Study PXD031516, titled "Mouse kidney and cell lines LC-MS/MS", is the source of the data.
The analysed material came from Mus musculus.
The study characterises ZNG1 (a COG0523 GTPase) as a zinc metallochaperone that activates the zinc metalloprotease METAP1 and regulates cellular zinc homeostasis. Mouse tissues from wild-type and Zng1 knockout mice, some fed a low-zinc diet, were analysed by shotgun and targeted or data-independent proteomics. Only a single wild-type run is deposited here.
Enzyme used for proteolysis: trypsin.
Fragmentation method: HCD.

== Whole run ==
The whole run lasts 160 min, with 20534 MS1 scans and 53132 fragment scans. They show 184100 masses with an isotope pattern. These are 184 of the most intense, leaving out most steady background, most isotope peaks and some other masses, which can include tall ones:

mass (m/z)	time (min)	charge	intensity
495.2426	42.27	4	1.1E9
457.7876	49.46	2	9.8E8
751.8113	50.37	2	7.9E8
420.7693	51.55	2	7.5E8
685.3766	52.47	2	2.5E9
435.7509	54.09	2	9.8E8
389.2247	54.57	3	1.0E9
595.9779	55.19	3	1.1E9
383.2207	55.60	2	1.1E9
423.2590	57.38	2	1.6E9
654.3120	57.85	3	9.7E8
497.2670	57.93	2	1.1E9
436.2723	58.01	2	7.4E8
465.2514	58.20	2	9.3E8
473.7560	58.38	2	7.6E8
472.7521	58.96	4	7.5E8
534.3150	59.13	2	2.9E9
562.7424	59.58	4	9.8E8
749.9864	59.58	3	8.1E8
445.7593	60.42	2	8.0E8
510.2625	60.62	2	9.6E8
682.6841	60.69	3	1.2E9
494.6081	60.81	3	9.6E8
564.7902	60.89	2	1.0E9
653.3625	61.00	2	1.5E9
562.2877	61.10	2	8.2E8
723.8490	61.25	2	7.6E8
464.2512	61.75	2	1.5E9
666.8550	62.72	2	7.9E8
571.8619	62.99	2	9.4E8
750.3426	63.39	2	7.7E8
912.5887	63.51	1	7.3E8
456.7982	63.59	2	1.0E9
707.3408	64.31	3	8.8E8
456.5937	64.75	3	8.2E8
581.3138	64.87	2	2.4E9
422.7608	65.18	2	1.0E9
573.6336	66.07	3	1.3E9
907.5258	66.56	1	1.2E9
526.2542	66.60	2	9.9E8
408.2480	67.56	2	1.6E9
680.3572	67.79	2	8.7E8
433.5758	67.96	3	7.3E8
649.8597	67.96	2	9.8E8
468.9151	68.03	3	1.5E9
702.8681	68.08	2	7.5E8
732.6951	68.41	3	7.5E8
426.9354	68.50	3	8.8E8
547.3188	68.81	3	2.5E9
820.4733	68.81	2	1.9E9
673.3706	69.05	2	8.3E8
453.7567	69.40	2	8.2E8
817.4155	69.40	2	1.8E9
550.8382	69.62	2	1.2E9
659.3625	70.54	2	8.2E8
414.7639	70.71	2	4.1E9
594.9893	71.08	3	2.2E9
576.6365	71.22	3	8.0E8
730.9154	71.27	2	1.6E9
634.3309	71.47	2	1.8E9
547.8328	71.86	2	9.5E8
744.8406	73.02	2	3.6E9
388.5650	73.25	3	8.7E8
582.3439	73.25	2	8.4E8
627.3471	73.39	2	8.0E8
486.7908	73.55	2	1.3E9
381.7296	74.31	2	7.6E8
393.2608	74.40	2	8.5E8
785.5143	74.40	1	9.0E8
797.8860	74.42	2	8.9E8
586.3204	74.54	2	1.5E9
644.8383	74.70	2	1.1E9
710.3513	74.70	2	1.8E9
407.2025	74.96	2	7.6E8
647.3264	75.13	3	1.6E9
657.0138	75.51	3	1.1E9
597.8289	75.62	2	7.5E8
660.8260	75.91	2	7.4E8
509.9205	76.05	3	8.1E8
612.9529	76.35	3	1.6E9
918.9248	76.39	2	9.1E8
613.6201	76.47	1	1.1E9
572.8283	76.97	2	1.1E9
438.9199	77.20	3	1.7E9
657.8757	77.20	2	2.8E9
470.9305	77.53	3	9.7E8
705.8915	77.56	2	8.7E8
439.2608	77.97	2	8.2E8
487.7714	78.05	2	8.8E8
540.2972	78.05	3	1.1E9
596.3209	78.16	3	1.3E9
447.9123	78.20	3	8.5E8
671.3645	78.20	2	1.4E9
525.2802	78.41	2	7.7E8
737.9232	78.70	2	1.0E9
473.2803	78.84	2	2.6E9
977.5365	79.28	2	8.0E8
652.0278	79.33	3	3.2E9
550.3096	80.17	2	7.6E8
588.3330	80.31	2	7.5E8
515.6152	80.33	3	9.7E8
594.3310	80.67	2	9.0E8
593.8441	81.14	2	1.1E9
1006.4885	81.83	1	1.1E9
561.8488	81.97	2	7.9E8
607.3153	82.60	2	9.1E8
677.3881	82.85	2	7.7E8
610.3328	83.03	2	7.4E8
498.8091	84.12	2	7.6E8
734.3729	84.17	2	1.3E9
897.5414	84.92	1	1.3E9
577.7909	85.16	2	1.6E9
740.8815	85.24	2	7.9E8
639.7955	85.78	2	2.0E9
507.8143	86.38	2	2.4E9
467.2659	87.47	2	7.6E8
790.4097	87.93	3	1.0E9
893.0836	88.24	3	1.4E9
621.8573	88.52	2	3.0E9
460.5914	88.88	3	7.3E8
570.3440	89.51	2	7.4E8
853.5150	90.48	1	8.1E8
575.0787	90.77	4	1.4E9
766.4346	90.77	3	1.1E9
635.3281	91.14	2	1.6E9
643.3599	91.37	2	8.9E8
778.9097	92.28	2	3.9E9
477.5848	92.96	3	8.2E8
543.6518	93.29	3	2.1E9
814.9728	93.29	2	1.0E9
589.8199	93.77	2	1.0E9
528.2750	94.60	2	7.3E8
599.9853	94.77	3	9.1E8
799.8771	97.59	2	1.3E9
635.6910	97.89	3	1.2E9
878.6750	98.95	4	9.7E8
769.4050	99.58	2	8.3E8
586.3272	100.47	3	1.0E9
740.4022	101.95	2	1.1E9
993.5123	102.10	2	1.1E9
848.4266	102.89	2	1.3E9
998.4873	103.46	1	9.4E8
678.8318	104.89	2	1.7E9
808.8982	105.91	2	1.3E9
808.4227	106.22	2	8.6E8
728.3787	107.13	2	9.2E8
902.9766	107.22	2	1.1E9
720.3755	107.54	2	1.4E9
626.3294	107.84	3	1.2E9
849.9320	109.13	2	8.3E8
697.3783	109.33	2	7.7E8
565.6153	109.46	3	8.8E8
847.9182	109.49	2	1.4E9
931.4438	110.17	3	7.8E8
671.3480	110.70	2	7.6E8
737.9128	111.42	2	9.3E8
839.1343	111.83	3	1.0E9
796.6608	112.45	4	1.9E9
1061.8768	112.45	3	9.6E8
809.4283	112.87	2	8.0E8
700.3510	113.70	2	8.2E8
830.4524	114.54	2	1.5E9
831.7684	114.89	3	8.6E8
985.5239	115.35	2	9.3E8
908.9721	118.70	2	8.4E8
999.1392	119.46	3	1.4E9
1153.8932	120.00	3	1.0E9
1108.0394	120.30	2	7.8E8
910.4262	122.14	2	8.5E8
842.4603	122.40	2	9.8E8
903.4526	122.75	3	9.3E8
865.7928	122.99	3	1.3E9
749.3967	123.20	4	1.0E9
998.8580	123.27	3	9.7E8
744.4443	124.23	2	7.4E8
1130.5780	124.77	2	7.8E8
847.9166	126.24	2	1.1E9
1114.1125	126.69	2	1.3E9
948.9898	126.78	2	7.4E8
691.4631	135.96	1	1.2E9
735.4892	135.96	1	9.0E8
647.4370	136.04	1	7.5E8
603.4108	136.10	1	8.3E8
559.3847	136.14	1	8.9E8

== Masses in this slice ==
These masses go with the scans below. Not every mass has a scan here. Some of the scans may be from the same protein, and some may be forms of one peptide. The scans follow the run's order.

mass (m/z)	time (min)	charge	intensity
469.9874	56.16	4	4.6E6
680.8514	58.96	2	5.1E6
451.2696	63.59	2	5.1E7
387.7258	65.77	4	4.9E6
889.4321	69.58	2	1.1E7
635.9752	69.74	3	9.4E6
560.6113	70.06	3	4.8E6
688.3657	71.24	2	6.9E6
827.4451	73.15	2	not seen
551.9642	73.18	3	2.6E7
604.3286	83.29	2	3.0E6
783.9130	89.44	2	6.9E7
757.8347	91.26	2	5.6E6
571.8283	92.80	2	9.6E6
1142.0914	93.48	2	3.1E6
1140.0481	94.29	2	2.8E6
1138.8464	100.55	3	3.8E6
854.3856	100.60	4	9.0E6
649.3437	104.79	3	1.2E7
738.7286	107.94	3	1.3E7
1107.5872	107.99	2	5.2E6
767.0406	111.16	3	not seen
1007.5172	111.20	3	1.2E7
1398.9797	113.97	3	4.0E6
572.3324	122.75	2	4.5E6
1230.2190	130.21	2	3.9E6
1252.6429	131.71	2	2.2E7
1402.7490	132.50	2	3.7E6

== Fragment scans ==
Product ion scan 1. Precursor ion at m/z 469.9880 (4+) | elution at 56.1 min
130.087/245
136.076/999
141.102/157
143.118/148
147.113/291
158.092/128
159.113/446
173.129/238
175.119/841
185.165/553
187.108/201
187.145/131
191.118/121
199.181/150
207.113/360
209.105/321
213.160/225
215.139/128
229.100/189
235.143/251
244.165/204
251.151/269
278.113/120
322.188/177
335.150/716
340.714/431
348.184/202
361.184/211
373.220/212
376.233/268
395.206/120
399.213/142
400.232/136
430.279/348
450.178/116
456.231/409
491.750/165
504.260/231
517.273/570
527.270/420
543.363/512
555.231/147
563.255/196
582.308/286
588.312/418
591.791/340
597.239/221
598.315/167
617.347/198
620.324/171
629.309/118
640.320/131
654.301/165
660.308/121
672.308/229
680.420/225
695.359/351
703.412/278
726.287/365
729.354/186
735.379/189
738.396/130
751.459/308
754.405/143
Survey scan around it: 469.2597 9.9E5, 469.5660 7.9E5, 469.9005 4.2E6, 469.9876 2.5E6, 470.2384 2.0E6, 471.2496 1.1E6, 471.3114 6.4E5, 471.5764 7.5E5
Identified fragments: y1 at 175.119; y3 at 399.213; y4 at 456.231; y5 at 527.270; y7 at 695.359; y7++ at 348.184; y13++ at 629.309; b5 at 620.324; b9++ at 491.750; b11++ at 591.791; b12++ at 640.320; y1-NH3 at 158.092; a2 at 229.100; int PAGHAE at 563.255
Assignment: C[Pyro-carbamidomethyl]LLLHPAGHAEPAAGSHR (confidence 35%)

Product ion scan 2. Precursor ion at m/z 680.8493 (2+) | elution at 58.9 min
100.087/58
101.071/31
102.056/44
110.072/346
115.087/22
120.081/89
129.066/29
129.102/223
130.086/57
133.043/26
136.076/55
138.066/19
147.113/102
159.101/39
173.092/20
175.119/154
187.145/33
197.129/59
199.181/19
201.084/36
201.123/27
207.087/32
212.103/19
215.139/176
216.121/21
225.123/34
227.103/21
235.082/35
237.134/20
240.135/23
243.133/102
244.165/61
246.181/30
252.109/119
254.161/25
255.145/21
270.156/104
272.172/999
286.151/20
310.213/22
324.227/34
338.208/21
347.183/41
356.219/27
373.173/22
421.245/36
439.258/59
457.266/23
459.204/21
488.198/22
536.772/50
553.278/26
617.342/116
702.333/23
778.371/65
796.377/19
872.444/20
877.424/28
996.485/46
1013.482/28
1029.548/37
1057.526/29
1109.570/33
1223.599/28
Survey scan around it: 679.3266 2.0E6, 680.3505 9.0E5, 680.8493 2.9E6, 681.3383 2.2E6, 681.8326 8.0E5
Identified fragments: y1 at 175.119; b2 at 201.123; b4 at 459.204; b6 at 702.333; b9 at 1057.526; y2-H2O at 286.151; a9 at 1029.548; imm(E) at 102.056
Assignment: TVEEKN[Deamidated]LEIER (confidence 35%)

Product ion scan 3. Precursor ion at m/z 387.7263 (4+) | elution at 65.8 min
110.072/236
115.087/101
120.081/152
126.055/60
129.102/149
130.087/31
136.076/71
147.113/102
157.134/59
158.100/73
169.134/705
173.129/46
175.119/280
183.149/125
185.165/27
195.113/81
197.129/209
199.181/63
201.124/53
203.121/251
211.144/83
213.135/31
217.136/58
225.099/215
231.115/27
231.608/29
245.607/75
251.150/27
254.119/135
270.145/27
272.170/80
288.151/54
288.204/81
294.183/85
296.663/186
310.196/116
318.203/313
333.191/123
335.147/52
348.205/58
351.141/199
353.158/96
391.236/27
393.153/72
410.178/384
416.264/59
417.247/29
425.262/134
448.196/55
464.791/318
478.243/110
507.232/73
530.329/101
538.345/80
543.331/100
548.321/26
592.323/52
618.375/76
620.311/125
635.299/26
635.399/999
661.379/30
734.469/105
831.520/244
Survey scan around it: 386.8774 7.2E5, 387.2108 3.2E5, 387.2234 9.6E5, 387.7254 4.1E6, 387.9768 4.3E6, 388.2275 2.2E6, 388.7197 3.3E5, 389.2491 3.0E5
Identified fragments: y1 at 175.119; y2 at 288.204; y3 at 425.262; y3++ at 213.135; y4 at 538.345; y5 at 635.399; y5++ at 318.203; y6 at 734.469; y7 at 831.520; y7++ at 416.264; y8++ at 464.791; y8+++ at 310.196; b2 at 225.099; b3 at 353.158; b4 at 410.178; b5 at 507.232; b5++ at 254.119; b6 at 620.311; y5-NH3 at 618.375; b3-H2O at 335.147; b4-NH3 at 393.153; b5-NH3++ at 245.607; a6 at 592.323; int PV-CO at 169.134; int PL-CO at 183.149; int PP at 195.113; int PV at 197.129; int PL at 211.144; int LH at 251.150; int PPV at 294.183; int PLH at 348.205; int PPVP at 391.236; imm(H) at 110.072
Assignment: SHQGPLPPVPLHLR (confidence 99%)

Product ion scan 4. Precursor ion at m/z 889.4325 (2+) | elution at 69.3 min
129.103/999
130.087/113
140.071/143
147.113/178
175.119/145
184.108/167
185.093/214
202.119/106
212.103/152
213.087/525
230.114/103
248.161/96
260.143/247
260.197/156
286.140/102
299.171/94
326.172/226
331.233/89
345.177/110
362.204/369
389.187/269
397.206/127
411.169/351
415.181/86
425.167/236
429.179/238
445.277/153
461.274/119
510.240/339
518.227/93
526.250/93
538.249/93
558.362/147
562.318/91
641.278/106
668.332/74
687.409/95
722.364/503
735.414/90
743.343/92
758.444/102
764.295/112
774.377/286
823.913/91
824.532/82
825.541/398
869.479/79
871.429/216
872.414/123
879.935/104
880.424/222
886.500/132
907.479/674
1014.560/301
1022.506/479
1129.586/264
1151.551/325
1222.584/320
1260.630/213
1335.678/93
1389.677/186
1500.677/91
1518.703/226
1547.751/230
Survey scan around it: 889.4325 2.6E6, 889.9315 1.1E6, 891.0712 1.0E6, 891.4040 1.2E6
Identified fragments: y1 at 147.113; y2 at 260.197; y3 at 331.233; y4 at 445.277; y5 at 558.362; y6 at 687.409; y7 at 758.444; y8 at 886.500; y10 at 1014.560; y11 at 1129.586; y12 at 1260.630; y13 at 1389.677; y14 at 1518.703; y15++ at 823.913; b2 at 260.143; b3 at 389.187; b4 at 518.227; b6 at 764.295; y1-H2O at 129.103; y1-NH3 at 130.087; y8-NH3 at 869.479; precursor-H2O++ at 880.424; int LNA at 299.171
Assignment: MKEEMDGAQAELNALK (confidence 99%)

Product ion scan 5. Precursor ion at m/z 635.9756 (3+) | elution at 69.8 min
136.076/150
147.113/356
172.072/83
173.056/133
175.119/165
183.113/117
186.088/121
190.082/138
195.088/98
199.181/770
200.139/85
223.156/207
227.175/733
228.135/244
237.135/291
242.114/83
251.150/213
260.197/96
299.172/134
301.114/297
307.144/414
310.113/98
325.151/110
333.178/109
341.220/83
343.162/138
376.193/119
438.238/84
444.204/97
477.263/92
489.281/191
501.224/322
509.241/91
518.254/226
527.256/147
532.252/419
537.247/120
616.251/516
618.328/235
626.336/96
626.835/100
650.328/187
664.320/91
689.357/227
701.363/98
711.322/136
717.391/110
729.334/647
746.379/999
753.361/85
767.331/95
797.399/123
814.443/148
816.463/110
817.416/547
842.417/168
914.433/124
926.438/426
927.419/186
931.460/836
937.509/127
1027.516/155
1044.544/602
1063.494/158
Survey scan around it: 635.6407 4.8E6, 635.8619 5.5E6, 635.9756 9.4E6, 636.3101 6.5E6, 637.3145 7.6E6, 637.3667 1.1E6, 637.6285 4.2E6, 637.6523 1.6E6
Identified fragments: y1 at 147.113; y2 at 307.144; y3 at 444.204; y4 at 501.224; y5 at 616.251; y6 at 729.334; y7 at 842.417; y12++ at 753.361; b2 at 173.056; b3 at 301.114; b5 at 537.247; b6 at 650.328; b7 at 797.399; b8 at 926.438; b9 at 1063.494; b9++ at 532.252; int N[Deamidated]GH at 310.113
Assignment: DGQVHLFEHILN[Deamidated]GHC[Carbamidomethyl]K with an M+1 precursor (confidence 90%)

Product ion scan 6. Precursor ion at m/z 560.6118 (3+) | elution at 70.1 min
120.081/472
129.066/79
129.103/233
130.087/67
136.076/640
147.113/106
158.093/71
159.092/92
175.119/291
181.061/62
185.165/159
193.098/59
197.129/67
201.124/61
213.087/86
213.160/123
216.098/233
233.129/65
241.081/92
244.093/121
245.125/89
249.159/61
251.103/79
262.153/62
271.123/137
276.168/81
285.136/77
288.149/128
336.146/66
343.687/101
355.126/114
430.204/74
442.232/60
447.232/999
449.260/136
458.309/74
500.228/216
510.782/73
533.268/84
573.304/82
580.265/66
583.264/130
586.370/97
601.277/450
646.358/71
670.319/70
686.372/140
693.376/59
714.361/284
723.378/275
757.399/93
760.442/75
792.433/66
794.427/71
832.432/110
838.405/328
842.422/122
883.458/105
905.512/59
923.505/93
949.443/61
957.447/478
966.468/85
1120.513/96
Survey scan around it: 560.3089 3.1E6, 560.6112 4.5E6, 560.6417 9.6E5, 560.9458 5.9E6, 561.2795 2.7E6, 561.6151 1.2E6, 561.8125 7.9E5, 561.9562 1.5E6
Identified fragments: y1 at 175.119; y2 at 262.153; y4 at 447.232; y6 at 723.378; y7 at 838.405; y8 at 966.468; b2 at 288.149; b4 at 500.228; b5 at 601.277; b6 at 714.361; b7 at 842.422; b8 at 957.447; b9 at 1120.513; y1-NH3 at 158.093; y2-NH3 at 245.125; y4-NH3 at 430.204; y8-NH3 at 949.443; b2-NH3 at 271.123; b5-H2O at 583.264; int PD at 213.087; int QS at 216.098; int QD at 244.093; imm(Y) at 136.076
Assignment: MRPDTLQDYIGQSR (confidence 99%)

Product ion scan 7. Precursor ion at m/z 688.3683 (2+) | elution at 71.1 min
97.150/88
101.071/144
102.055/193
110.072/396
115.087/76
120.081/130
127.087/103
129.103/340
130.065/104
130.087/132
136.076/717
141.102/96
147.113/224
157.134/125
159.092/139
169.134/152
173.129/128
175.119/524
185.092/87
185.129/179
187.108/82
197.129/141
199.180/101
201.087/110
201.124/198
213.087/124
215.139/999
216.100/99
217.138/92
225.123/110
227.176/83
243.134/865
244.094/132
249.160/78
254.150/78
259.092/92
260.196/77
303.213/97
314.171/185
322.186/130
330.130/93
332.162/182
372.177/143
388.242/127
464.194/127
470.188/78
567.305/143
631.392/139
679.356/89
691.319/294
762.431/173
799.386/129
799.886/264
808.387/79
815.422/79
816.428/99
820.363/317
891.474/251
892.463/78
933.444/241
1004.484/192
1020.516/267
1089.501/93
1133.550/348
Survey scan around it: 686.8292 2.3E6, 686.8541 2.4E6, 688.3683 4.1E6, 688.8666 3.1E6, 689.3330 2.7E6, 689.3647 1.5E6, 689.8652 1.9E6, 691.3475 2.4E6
Identified fragments: y1 at 147.113; y2 at 303.213; y5 at 631.392; y6 at 762.431; y7 at 891.474; y8 at 1020.516; y9++ at 567.305; b2 at 243.134; y1-H2O at 129.103; y1-NH3 at 130.087; b2-H2O at 225.123; a1 at 102.055; a2 at 215.139; precursor-H2O++ at 679.356; int LEE at 372.177; imm(Q) at 101.071
Assignment: ELLEEMQSLRK (confidence 99%)

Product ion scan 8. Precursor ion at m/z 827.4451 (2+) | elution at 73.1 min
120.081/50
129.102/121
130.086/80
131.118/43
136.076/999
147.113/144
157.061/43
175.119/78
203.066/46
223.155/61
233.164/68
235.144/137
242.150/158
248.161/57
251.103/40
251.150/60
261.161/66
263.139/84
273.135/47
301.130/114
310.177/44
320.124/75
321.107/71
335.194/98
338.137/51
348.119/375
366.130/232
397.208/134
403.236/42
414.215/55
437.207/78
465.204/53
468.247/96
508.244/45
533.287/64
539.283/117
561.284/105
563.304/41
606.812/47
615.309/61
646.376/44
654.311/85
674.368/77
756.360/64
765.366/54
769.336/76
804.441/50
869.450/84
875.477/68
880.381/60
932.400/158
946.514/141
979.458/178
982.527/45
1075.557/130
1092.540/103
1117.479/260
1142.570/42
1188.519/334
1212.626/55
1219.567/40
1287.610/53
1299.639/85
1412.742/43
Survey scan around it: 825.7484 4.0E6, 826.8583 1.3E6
Identified fragments: y1 at 175.119; y7 at 804.441; y8 at 875.477; y9 at 946.514; y10 at 1075.557; y11 at 1212.626; y11++ at 606.812; y12 at 1299.639; y13 at 1412.742; b2 at 242.150
Assignment: LQISHEAAAC[Carbamidomethyl]ITALR (confidence 90%)

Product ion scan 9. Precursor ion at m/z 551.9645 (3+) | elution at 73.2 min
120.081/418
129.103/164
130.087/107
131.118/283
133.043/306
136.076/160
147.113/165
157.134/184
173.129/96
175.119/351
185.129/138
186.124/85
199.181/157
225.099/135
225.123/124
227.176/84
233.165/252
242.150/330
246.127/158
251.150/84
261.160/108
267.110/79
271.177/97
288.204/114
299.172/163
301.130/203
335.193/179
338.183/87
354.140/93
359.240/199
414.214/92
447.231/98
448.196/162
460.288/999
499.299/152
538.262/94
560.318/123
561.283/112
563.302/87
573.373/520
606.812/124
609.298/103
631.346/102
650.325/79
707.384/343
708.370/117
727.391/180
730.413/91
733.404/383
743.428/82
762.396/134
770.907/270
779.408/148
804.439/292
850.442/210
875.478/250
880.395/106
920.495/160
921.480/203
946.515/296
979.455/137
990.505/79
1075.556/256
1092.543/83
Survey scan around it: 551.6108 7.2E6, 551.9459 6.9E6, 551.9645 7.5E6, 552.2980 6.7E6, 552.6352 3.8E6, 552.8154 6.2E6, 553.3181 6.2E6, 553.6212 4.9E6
The same neutral mass as scan 8, in a different charge state and at about the same time. Shared peaks include that scan's b2, y1, y7, y8, y9, y10 and y11++.
Identified fragments: y1 at 175.119; y2 at 288.204; y3 at 359.240; y4 at 460.288; y5 at 573.373; y6 at 733.404; y7 at 804.439; y8 at 875.478; y9 at 946.515; y10 at 1075.556; y11++ at 606.812; y12++ at 650.325; b2 at 242.150; b6 at 708.370; b7 at 779.408; b8 at 850.442; b9 at 921.480; y2-NH3 at 271.177; b2-NH3 at 225.123; int AL-CO at 157.134; int AL at 185.129; int SH at 225.099; int HE at 267.110; int ISH at 338.183; int SHE at 354.140; imm(C(cam)) at 133.043
Assignment: LQISHEAAAC[Carbamidomethyl]ITALR (confidence 99%)
Likely also present: LFYHIVDSDEVSTK/3 at m/z 551.61, with y1 at 147.113; b2 at 261.160; y3 at 335.193; b4 at 561.283; y5 at 563.302; y8 at 880.395; y9 at 979.455; y10 at 1092.543

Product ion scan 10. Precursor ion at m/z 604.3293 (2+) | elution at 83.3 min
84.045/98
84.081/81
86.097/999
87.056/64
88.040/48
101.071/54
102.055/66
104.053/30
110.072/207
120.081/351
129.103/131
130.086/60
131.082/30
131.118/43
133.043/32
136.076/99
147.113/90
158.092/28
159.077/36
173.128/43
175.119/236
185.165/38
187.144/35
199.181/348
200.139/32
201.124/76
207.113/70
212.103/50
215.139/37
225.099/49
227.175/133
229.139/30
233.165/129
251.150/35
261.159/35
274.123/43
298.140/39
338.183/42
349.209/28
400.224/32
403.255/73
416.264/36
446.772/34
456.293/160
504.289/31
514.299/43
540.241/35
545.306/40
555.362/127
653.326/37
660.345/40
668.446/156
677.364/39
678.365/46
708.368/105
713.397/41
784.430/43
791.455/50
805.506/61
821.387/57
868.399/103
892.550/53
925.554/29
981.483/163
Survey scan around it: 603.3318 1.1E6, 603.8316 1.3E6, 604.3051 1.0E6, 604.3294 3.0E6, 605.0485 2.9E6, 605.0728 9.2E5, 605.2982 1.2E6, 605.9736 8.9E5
Identified fragments: y1 at 175.119; y3 at 416.264; y4 at 545.306; y5 at 708.368; y6 at 868.399; y7 at 981.483; b2 at 227.175; y1-NH3 at 158.092; a2 at 199.181; int LC[Carbamidomethyl] at 274.123; imm(E-H2O) at 84.045; imm(L/I) at 86.097; imm(Q) at 101.071; imm(E) at 102.055; imm(C(cam)) at 133.043; imm(Y) at 136.076
Assignment: LILC[Carbamidomethyl]YEIQR (confidence 99%)

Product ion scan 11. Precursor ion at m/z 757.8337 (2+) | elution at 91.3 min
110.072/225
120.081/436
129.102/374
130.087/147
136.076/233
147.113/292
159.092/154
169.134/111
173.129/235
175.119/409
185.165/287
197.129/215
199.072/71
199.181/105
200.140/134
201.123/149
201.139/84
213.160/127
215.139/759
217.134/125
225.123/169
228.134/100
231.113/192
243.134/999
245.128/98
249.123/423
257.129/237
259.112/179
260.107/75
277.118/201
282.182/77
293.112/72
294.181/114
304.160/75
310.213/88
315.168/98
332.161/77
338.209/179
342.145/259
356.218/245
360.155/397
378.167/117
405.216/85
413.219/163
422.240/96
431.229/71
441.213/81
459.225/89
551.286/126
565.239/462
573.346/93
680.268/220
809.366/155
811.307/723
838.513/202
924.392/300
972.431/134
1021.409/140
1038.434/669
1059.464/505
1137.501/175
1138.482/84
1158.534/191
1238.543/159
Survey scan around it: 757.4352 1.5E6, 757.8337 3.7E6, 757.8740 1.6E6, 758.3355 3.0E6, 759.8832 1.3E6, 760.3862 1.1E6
Identified fragments: y1 at 175.119; y2 at 304.160; y4 at 565.239; y5 at 680.268; y6 at 811.307; y7 at 924.392; y8 at 1038.434; y9 at 1137.501; y10 at 1238.543; b2 at 277.118; b3 at 378.167; y8-NH3 at 1021.409; b3-H2O at 360.155; b4-H2O at 459.225; a2 at 249.123; int TVN at 315.168; imm(F) at 120.081
Assignment: EFTVNIMDTC[Carbamidomethyl]ER (confidence 99%)

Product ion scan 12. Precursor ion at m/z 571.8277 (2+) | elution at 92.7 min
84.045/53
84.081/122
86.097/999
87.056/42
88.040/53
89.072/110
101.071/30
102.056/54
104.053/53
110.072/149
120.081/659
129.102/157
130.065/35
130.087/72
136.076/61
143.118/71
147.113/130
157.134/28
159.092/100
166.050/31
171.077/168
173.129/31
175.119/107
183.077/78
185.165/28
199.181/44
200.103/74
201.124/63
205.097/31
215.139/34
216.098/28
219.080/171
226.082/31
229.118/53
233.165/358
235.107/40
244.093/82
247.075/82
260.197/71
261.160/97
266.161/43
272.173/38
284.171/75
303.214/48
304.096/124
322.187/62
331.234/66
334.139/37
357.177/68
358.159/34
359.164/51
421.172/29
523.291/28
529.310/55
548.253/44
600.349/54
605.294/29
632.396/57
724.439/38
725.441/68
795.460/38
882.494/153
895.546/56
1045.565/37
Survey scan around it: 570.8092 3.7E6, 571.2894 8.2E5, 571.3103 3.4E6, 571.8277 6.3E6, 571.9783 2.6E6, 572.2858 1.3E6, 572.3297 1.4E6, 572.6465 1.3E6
Identified fragments: y1 at 147.113; y2 at 260.197; y3 at 331.234; y6 at 632.396; y7 at 795.460; y8 at 882.494; b2 at 261.160; y1-H2O at 129.102; y1-NH3 at 130.087; a2 at 233.165; int SI-CO at 173.129; int SI at 201.124; int FS at 235.107; imm(K-NH3) at 84.081; imm(L/I) at 86.097; imm(F) at 120.081; imm(Y) at 136.076
Assignment: LFSYTSIALK (confidence 99%)

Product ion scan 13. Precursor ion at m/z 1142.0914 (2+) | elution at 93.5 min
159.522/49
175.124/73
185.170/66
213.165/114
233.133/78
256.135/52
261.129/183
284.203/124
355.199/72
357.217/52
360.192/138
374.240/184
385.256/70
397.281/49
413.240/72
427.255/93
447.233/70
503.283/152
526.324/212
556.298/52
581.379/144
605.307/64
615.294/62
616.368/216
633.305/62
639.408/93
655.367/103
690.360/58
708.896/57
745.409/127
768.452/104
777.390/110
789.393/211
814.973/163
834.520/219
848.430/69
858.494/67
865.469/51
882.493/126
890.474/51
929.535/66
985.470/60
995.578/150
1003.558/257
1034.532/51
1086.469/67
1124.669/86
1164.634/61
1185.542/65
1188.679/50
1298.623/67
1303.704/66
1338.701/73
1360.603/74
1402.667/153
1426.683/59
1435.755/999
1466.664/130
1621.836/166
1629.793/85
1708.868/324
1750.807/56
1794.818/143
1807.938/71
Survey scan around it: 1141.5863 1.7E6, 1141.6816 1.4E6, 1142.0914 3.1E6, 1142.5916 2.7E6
Identified fragments: y3 at 385.256; y5 at 581.379; y8 at 834.520; y12 at 1164.634; y14 at 1338.701; y15 at 1435.755; y16 at 1621.836; y17 at 1708.868; y18 at 1807.938; y20++ at 1034.532; b7 at 848.430; int PYV at 360.192; int PYVSW at 633.305
Assignment: SKPYVSWPSSGGSEPGVPVPLR (confidence 90%)

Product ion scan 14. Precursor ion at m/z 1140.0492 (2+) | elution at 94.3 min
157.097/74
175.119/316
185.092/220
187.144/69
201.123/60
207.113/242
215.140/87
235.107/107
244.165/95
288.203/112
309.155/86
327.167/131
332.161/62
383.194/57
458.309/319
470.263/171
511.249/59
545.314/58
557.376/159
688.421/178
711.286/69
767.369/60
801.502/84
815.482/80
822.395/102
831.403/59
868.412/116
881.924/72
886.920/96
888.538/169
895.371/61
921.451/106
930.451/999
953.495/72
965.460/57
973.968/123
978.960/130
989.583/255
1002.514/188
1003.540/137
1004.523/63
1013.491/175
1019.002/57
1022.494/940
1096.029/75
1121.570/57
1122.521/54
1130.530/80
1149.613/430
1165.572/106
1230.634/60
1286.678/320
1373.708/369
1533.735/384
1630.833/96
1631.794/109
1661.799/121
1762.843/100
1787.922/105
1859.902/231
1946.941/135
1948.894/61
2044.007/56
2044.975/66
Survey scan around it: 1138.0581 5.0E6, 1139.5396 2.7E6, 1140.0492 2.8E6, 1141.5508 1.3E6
Identified fragments: y1 at 175.119; y2 at 288.203; y4 at 458.309; y5 at 557.376; y6 at 688.421; y7 at 801.502; y8 at 888.538; y9 at 989.583; y10 at 1149.613; y11 at 1286.678; y12 at 1373.708; y13 at 1533.735; y13++ at 767.369; y14 at 1661.799; y14++ at 831.403; y15 at 1762.843; y15++ at 881.924; y16 at 1859.902; y16++ at 930.451; y17 at 1946.941; y17++ at 973.968; y18++ at 1022.494; y19++ at 1096.029; b2 at 235.107; b3 at 332.161; y14-H2O++ at 822.395; y16-H2O++ at 921.451; y17-NH3++ at 965.460; y18-H2O++ at 1013.491; a2 at 207.113; precursor-H2O++ at 1130.530; int VG at 157.097; int PS at 185.092; int SL at 201.123; int PTQ-H2O at 309.155; int PTQ at 327.167; int PSPT at 383.194; int PSPTQ at 511.249; int PTQC[Carbamidomethyl]SH at 711.286
Assignment: SFPSPTQC[Carbamidomethyl]SHC[Carbamidomethyl]TSLMVGLIR with an M+1 precursor (confidence 99%)

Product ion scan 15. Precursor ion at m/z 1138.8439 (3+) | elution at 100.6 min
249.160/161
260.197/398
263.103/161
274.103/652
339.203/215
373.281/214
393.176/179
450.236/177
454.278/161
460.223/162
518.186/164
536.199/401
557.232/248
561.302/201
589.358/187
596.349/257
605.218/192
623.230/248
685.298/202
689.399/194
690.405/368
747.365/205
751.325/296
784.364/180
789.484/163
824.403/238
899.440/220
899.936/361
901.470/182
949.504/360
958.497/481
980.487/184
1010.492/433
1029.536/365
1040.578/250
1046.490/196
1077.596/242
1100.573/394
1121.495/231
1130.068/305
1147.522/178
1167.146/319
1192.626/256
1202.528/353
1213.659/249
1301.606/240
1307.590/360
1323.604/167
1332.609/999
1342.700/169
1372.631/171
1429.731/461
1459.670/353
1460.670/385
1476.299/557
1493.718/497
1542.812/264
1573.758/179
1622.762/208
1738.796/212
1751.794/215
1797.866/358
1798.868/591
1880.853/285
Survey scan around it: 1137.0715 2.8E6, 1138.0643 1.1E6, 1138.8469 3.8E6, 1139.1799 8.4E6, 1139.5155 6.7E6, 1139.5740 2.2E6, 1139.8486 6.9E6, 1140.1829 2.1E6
Identified fragments: y2 at 260.197; y3 at 373.281; y5 at 589.358; y6 at 690.405; y7 at 789.484; y8 at 949.504; y9 at 1077.596; y10 at 1192.626; y13 at 1493.718; y13++ at 747.365; y14 at 1622.762; y15 at 1751.794; y16 at 1880.853; y20++ at 1147.522; y23++ at 1332.609; b3 at 274.103; b5 at 536.199; b6 at 623.230; b7 at 751.325; b10 at 1121.495; y23-H2O++ at 1323.604; b5-H2O at 518.186; b6-H2O at 605.218; int PSWAD at 557.232; int PSWADQ at 685.298
Assignment: TGDFDSKPSWADQVEEEGEDDKC[Carbamidomethyl]VTSELLK (confidence 99%)

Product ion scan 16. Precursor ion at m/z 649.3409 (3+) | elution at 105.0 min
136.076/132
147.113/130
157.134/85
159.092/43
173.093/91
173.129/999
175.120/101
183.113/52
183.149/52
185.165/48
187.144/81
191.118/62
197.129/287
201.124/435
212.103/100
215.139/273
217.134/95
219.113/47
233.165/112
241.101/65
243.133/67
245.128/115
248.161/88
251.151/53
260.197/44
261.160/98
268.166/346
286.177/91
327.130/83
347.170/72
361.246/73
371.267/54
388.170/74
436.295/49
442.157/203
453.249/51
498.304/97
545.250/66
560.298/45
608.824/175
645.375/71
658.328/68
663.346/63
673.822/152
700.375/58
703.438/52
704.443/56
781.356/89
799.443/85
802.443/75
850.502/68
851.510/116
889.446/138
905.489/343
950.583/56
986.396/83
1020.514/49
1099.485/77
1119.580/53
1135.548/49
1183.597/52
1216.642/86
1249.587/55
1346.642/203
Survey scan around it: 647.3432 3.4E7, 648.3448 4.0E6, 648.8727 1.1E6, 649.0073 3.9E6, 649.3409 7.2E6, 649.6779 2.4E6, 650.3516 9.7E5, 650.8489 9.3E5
Identified fragments: y1 at 147.113; y2 at 248.161; y3 at 361.246; y4 at 498.304; y5 at 645.375; y7 at 905.489; y7++ at 453.249; y8 at 1020.514; y9 at 1135.548; y10 at 1249.587; y11 at 1346.642; y11++ at 673.822; b2 at 201.124; b2-H2O at 183.113; b11-H2O at 1119.580; a2 at 173.129; int TA at 173.093; int LT-CO at 187.144; int LT-H2O at 197.129; int PN at 212.103; int LT at 215.139; int HI at 251.151; int LTA-H2O at 268.166; int LTA at 286.177; int PND at 327.130; int PNDD at 442.157; int PYFH at 545.250; imm(Y) at 136.076
Assignment: SILTAIPNDDPYFHITK with an M+1 precursor (confidence 90%)

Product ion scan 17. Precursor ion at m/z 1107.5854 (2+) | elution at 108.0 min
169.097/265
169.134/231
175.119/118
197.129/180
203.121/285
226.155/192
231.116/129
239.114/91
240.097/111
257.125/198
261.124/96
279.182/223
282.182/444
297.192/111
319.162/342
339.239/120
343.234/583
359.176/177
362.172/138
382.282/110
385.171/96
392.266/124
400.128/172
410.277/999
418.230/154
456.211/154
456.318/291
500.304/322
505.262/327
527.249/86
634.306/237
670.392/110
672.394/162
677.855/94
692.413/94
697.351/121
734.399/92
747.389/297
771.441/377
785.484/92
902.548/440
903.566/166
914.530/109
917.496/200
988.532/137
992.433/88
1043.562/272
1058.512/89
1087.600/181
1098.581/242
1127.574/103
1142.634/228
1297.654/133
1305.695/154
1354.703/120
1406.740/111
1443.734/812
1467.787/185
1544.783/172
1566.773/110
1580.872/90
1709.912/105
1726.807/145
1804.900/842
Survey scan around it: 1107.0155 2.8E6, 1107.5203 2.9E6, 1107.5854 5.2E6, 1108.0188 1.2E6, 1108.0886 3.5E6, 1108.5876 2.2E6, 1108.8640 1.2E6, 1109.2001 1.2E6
Identified fragments: y3 at 319.162; y4 at 418.230; y5 at 505.262; y6 at 634.306; y7 at 747.389; y9 at 917.496; y10 at 988.532; y11 at 1087.600; y15 at 1443.734; y16 at 1544.783; y18 at 1804.900; b2 at 226.155; b3 at 297.192; b4 at 410.277; b6 at 670.392; b7 at 771.441; b11 at 1127.574; b14 at 1354.703; b14++ at 677.855; b15 at 1467.787; b15++ at 734.399; b16 at 1580.872; b17 at 1709.912; b3-H2O at 279.182; b4-H2O at 392.266; a4 at 382.282; precursor-H2O++ at 1098.581; int PA at 169.097; int PY at 261.124; int PAL at 282.182; int PYT at 362.172; int PGSDV at 456.211; int PGSDVA at 527.249
Assignment: KPALPYTPGSDVAGIIESVGDK (confidence 99%)
Likely also present: MVQQC[Carbamidomethyl]C[Carbamidomethyl]TYVEEITDLPVK/2 at m/z 1107.02, with b2 at 231.116; y3 at 343.234; b3 at 359.176; y4 at 456.318; y6 at 672.394; y9 at 1043.562; y10 at 1142.634; y11 at 1305.695; y12 at 1406.740; y13 at 1566.773; y14 at 1726.807

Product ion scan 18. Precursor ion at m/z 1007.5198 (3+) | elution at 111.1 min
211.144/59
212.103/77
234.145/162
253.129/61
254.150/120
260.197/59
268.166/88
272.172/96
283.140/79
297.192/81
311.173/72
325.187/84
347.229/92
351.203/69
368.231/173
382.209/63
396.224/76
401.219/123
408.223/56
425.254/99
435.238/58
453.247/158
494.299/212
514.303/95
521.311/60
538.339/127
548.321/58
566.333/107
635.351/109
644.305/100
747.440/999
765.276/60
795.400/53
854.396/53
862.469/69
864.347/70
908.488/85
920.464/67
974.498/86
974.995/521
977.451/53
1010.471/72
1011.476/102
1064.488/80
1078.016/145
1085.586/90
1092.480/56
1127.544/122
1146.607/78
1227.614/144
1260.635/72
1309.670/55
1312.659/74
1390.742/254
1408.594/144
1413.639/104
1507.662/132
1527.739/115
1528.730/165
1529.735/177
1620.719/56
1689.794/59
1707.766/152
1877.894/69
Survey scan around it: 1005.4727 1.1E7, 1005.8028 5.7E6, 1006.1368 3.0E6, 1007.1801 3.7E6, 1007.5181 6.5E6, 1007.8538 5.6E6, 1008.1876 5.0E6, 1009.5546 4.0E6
Identified fragments: none
Assignment: no reliable match

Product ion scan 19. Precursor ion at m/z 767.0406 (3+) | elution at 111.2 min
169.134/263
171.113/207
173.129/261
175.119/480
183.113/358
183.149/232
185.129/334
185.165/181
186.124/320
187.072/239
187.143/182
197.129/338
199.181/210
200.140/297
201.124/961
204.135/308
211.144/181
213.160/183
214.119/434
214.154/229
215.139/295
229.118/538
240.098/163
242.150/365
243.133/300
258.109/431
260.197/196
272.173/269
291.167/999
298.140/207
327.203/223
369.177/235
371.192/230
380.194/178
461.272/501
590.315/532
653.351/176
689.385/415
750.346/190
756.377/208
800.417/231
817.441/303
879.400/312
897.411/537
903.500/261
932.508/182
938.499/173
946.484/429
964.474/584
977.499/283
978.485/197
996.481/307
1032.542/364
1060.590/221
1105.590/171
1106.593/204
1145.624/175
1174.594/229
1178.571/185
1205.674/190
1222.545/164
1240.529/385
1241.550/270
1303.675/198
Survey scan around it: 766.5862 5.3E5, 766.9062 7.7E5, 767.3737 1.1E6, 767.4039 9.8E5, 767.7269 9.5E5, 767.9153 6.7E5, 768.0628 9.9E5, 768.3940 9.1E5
Identified fragments: y2 at 204.135; y3 at 291.167; y5 at 461.272; y6 at 590.315; y7 at 689.385; y8 at 817.441; y9 at 946.484; y11 at 1174.594; b2 at 243.133; b3 at 380.194; b8 at 897.411; b9 at 996.481; y2-H2O at 186.124; y8-NH3 at 800.417; b8-H2O at 879.400; b11-H2O at 1222.545; a2 at 215.139; int LEQ at 371.192
Assignment: ELHGPFSEVEDLEQVEGISGK (confidence 99%)

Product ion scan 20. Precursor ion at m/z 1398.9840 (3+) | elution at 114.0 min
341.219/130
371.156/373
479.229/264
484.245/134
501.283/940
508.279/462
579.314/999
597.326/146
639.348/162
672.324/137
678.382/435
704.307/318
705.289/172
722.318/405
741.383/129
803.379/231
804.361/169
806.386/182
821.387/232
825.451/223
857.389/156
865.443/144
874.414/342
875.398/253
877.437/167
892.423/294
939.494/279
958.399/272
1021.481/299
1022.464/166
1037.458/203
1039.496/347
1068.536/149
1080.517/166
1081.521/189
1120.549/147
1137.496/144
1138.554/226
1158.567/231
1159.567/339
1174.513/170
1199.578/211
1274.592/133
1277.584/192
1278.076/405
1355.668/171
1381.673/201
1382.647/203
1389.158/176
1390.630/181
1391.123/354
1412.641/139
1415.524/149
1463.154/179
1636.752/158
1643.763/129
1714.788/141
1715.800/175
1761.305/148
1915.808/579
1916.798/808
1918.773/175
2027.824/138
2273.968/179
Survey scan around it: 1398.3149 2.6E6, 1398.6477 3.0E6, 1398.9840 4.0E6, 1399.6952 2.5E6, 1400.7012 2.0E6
Identified fragments: y4 at 501.283; y7 at 806.386; y8 at 877.437; y9 at 1037.458; y10 at 1174.513; y16 at 1915.808; y16++ at 958.399; y19 at 2273.968; y19++ at 1137.496; y22++ at 1278.076; y24++ at 1391.123; y26++ at 1463.154; y32++ at 1761.305; b3 at 341.219; b6 at 672.324; y17-NH3 at 2027.824; b11-NH3 at 1138.554; int PSAD at 371.156; int PSADL at 484.245; int PEPLA at 508.279; int PSADLL at 597.326; y16 iso1 at 1916.798
Assignment: IQVDESPSADLLGSPEPLATQQ[Deamidated]PQEEEEHC[Carbamidomethyl]ASSMPWAK with an M+2 precursor (confidence 45%) / IQVDESPSADLLGSPEPLATQ[Deamidated]QPQEEEEHC[Carbamidomethyl]ASSMPWAK with an M+2 precursor (confidence 35%) / IQVDESPSADLLGSPEPLATQQPQ[Deamidated]EEEEHC[Carbamidomethyl]ASSMPWAK with an M+2 precursor (confidence 5%)

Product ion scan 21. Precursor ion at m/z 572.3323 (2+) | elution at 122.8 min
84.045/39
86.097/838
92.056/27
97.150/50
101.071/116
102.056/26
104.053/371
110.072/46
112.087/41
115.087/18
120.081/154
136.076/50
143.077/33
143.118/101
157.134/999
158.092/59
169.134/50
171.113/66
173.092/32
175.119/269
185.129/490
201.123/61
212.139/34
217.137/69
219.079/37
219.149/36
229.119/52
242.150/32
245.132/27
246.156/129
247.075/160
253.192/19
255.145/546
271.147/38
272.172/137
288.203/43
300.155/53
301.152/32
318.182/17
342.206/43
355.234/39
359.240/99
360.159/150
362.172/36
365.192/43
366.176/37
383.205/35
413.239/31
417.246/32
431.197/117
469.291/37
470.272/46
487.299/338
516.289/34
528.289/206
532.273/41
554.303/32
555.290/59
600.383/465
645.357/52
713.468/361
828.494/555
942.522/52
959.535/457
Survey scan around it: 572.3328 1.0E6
Identified fragments: y1 at 175.119; y2 at 246.156; y3 at 359.240; y4 at 487.299; y5 at 600.383; y6 at 713.468; y7 at 828.494; y8 at 959.535; b2 at 185.129; b4 at 431.197; y1-NH3 at 158.092; y4-H2O at 469.291; y4-NH3 at 470.272; a2 at 157.134; int DL-CO at 201.123; int LM-CO at 217.137; int MD-CO at 219.079; int DL at 229.119; int LQ at 242.150; int LM at 245.132; int MD at 247.075; int LLQ at 355.234; int LMD at 360.159; imm(Q-NH3) at 84.045; imm(L/I) at 86.097; imm(Q) at 101.071; imm(M) at 104.053; imm(R-NH3) at 112.087
Assignment: ALMDLLQLAR (confidence 99%)

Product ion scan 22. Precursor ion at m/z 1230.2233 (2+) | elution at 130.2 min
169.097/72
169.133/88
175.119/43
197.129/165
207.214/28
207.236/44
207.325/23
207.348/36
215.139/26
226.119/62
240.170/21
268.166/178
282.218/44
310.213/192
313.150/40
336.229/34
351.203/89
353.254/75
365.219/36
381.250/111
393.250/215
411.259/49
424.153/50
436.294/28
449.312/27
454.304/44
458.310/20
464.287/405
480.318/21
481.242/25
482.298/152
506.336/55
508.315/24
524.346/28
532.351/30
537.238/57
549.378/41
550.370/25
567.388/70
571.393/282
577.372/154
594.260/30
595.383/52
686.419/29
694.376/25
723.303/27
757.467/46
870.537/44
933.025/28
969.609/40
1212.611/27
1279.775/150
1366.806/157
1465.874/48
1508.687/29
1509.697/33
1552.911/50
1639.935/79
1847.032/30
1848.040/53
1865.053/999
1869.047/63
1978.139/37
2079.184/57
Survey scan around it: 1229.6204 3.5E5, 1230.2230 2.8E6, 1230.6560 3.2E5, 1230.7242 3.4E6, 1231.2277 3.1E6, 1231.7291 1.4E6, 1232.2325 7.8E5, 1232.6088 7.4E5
Identified fragments: y1 at 175.119; y4 at 458.310; y5 at 571.393; y6 at 686.419; y8 at 870.537; y9 at 969.609; y12 at 1279.775; y13 at 1366.806; y14 at 1465.874; y15 at 1552.911; y16 at 1639.935; y18 at 1865.053; y18++ at 933.025; y19 at 1978.139; y20 at 2079.184; b2 at 169.097; b3 at 268.166; b4 at 381.250; b5 at 482.298; b6 at 595.383; y18-H2O at 1847.032; y18-NH3 at 1848.040; b5-H2O at 464.287; b6-H2O at 577.372; a3 at 240.170; a4 at 353.254; a5 at 454.304; a6 at 567.388; int PV-CO at 169.133; int PV at 197.129; int IT at 215.139; int PQ at 226.119; int PVI at 310.213; int PQS at 313.150; int PVIT at 411.259; int PVITI at 524.346
Assignment: APVITIPQSSVSPNVVIADLGLIR (confidence 99%)

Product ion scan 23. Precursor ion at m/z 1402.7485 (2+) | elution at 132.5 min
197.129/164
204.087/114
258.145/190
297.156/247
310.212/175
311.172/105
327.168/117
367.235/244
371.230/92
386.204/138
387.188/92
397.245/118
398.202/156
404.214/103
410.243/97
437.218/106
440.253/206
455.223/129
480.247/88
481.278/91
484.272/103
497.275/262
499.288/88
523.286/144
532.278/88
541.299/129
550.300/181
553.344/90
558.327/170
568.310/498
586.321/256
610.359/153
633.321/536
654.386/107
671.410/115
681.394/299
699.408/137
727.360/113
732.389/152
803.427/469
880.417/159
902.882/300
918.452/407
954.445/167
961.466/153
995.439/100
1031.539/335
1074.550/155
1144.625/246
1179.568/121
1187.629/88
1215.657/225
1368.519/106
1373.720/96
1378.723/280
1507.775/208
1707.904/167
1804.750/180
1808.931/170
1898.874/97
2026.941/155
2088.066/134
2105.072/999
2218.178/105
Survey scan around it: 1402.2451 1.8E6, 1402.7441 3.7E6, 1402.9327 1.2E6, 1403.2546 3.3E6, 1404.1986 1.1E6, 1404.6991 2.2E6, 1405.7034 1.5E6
Identified fragments: y3 at 404.214; y4 at 532.278; y5 at 633.321; y6 at 732.389; y7 at 803.427; y8 at 918.452; y9 at 1031.539; y10 at 1144.625; y11 at 1215.657; y12 at 1378.723; y13 at 1507.775; y15 at 1707.904; y16 at 1808.931; y19 at 2105.072; y20 at 2218.178; y26++ at 1373.720; b7 at 586.321; b8 at 699.408; y2-H2O at 258.145; y3-H2O at 386.204; y3-NH3 at 387.188; y19-NH3 at 2088.066; b4-H2O at 311.172; b5-H2O at 398.202; b6-H2O at 455.223; b7-H2O at 568.310; b8-H2O at 681.394; a7 at 558.327; a8 at 671.410; int PAQ at 297.156; int LSGL at 371.230; int LPAQ at 410.243
Assignment: GASLSGLLPAQTSLEYALLDAVTQQEK with an M+1 precursor (confidence 99%)

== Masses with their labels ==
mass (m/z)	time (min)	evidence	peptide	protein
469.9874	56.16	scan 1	C[Pyro-carbamidomethyl]LLLHPAGHAEPAAGSHR (only a guess)	Wrnip1, if the peptide is right
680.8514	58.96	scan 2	TVEEKN[Deamidated]LEIER (only a guess)	Kif22, if the peptide is right
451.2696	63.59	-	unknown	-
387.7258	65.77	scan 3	SHQGPLPPVPLHLR	Wrnip1
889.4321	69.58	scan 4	MKEEMDGAQAELNALK	Tsg101
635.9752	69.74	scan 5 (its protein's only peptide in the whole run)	DGQVHLFEHILN[Deamidated]GHC[Carbamidomethyl]K with an M+1 precursor	Wdr43 (rests on one peptide)
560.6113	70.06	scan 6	MRPDTLQDYIGQSR	Wrnip1
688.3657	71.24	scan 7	ELLEEMQSLRK	Cdc42bpb
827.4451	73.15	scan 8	LQISHEAAAC[Carbamidomethyl]ITALR	a variant or close relative of Dhx9
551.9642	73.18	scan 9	LQISHEAAAC[Carbamidomethyl]ITALR	a variant or close relative of Dhx9
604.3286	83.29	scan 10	LILC[Carbamidomethyl]YEIQR	Cdc42bpb
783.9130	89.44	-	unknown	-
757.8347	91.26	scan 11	EFTVNIMDTC[Carbamidomethyl]ER	Dnaja3
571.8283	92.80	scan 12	LFSYTSIALK	Nhlrc2
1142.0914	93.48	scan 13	SKPYVSWPSSGGSEPGVPVPLR	Cdc42bpb
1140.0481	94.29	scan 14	SFPSPTQC[Carbamidomethyl]SHC[Carbamidomethyl]TSLMVGLIR with an M+1 precursor	Cdc42bpb
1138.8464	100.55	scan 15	TGDFDSKPSWADQVEEEGEDDKC[Carbamidomethyl]VTSELLK	Eif3g
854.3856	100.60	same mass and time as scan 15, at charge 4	TGDFDSKPSWADQVEEEGEDDKC[Carbamidomethyl]VTSELLK	Eif3g
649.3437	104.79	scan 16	SILTAIPNDDPYFHITK with an M+1 precursor	-
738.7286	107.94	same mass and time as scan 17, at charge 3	KPALPYTPGSDVAGIIESVGDK	Cryz
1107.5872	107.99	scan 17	KPALPYTPGSDVAGIIESVGDK	Cryz
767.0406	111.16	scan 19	ELHGPFSEVEDLEQVEGISGK	Kif22
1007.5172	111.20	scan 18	unknown	-
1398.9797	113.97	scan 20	IQVDESPSADLLGSPEPLATQQ[Deamidated]PQEEEEHC[Carbamidomethyl]ASSMPWAK with an M+2 precursor (uncertain)	Mavs
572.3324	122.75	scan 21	ALMDLLQLAR	Kif22
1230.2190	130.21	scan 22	APVITIPQSSVSPNVVIADLGLIR	Vps13c
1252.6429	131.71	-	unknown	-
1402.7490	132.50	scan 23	GASLSGLLPAQTSLEYALLDAVTQQEK with an M+1 precursor	Nhlrc2

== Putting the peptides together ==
- Scans 3 and 6: 2 peptides of ATPase WRNIP1 (Wrnip1, Q91XU0). These scans cover residues 226-239 and 601-614 of its 660 residues. Scan 1 may belong here too.
- Scans 7, 10, 13 and 14: 4 peptides of Serine/threonine-protein kinase MRCK beta (Cdc42bpb, Q7TT50). These scans cover residues 920-930, 1033-1052, 1353-1361 and 1637-1658 of its 1713 residues.
- Scans 12 and 23: 2 peptides of NHL repeat-containing protein 2 (Nhlrc2, Q8BZW8). These scans cover residues 8-34 and 187-196 of its 725 residues.
- Scans 19 and 21: 2 peptides of Kinesin-like protein KIF22 (Kif22, Q3V300). These scans cover residues 145-154 and 618-638 of its 660 residues. Scan 2 may belong here too.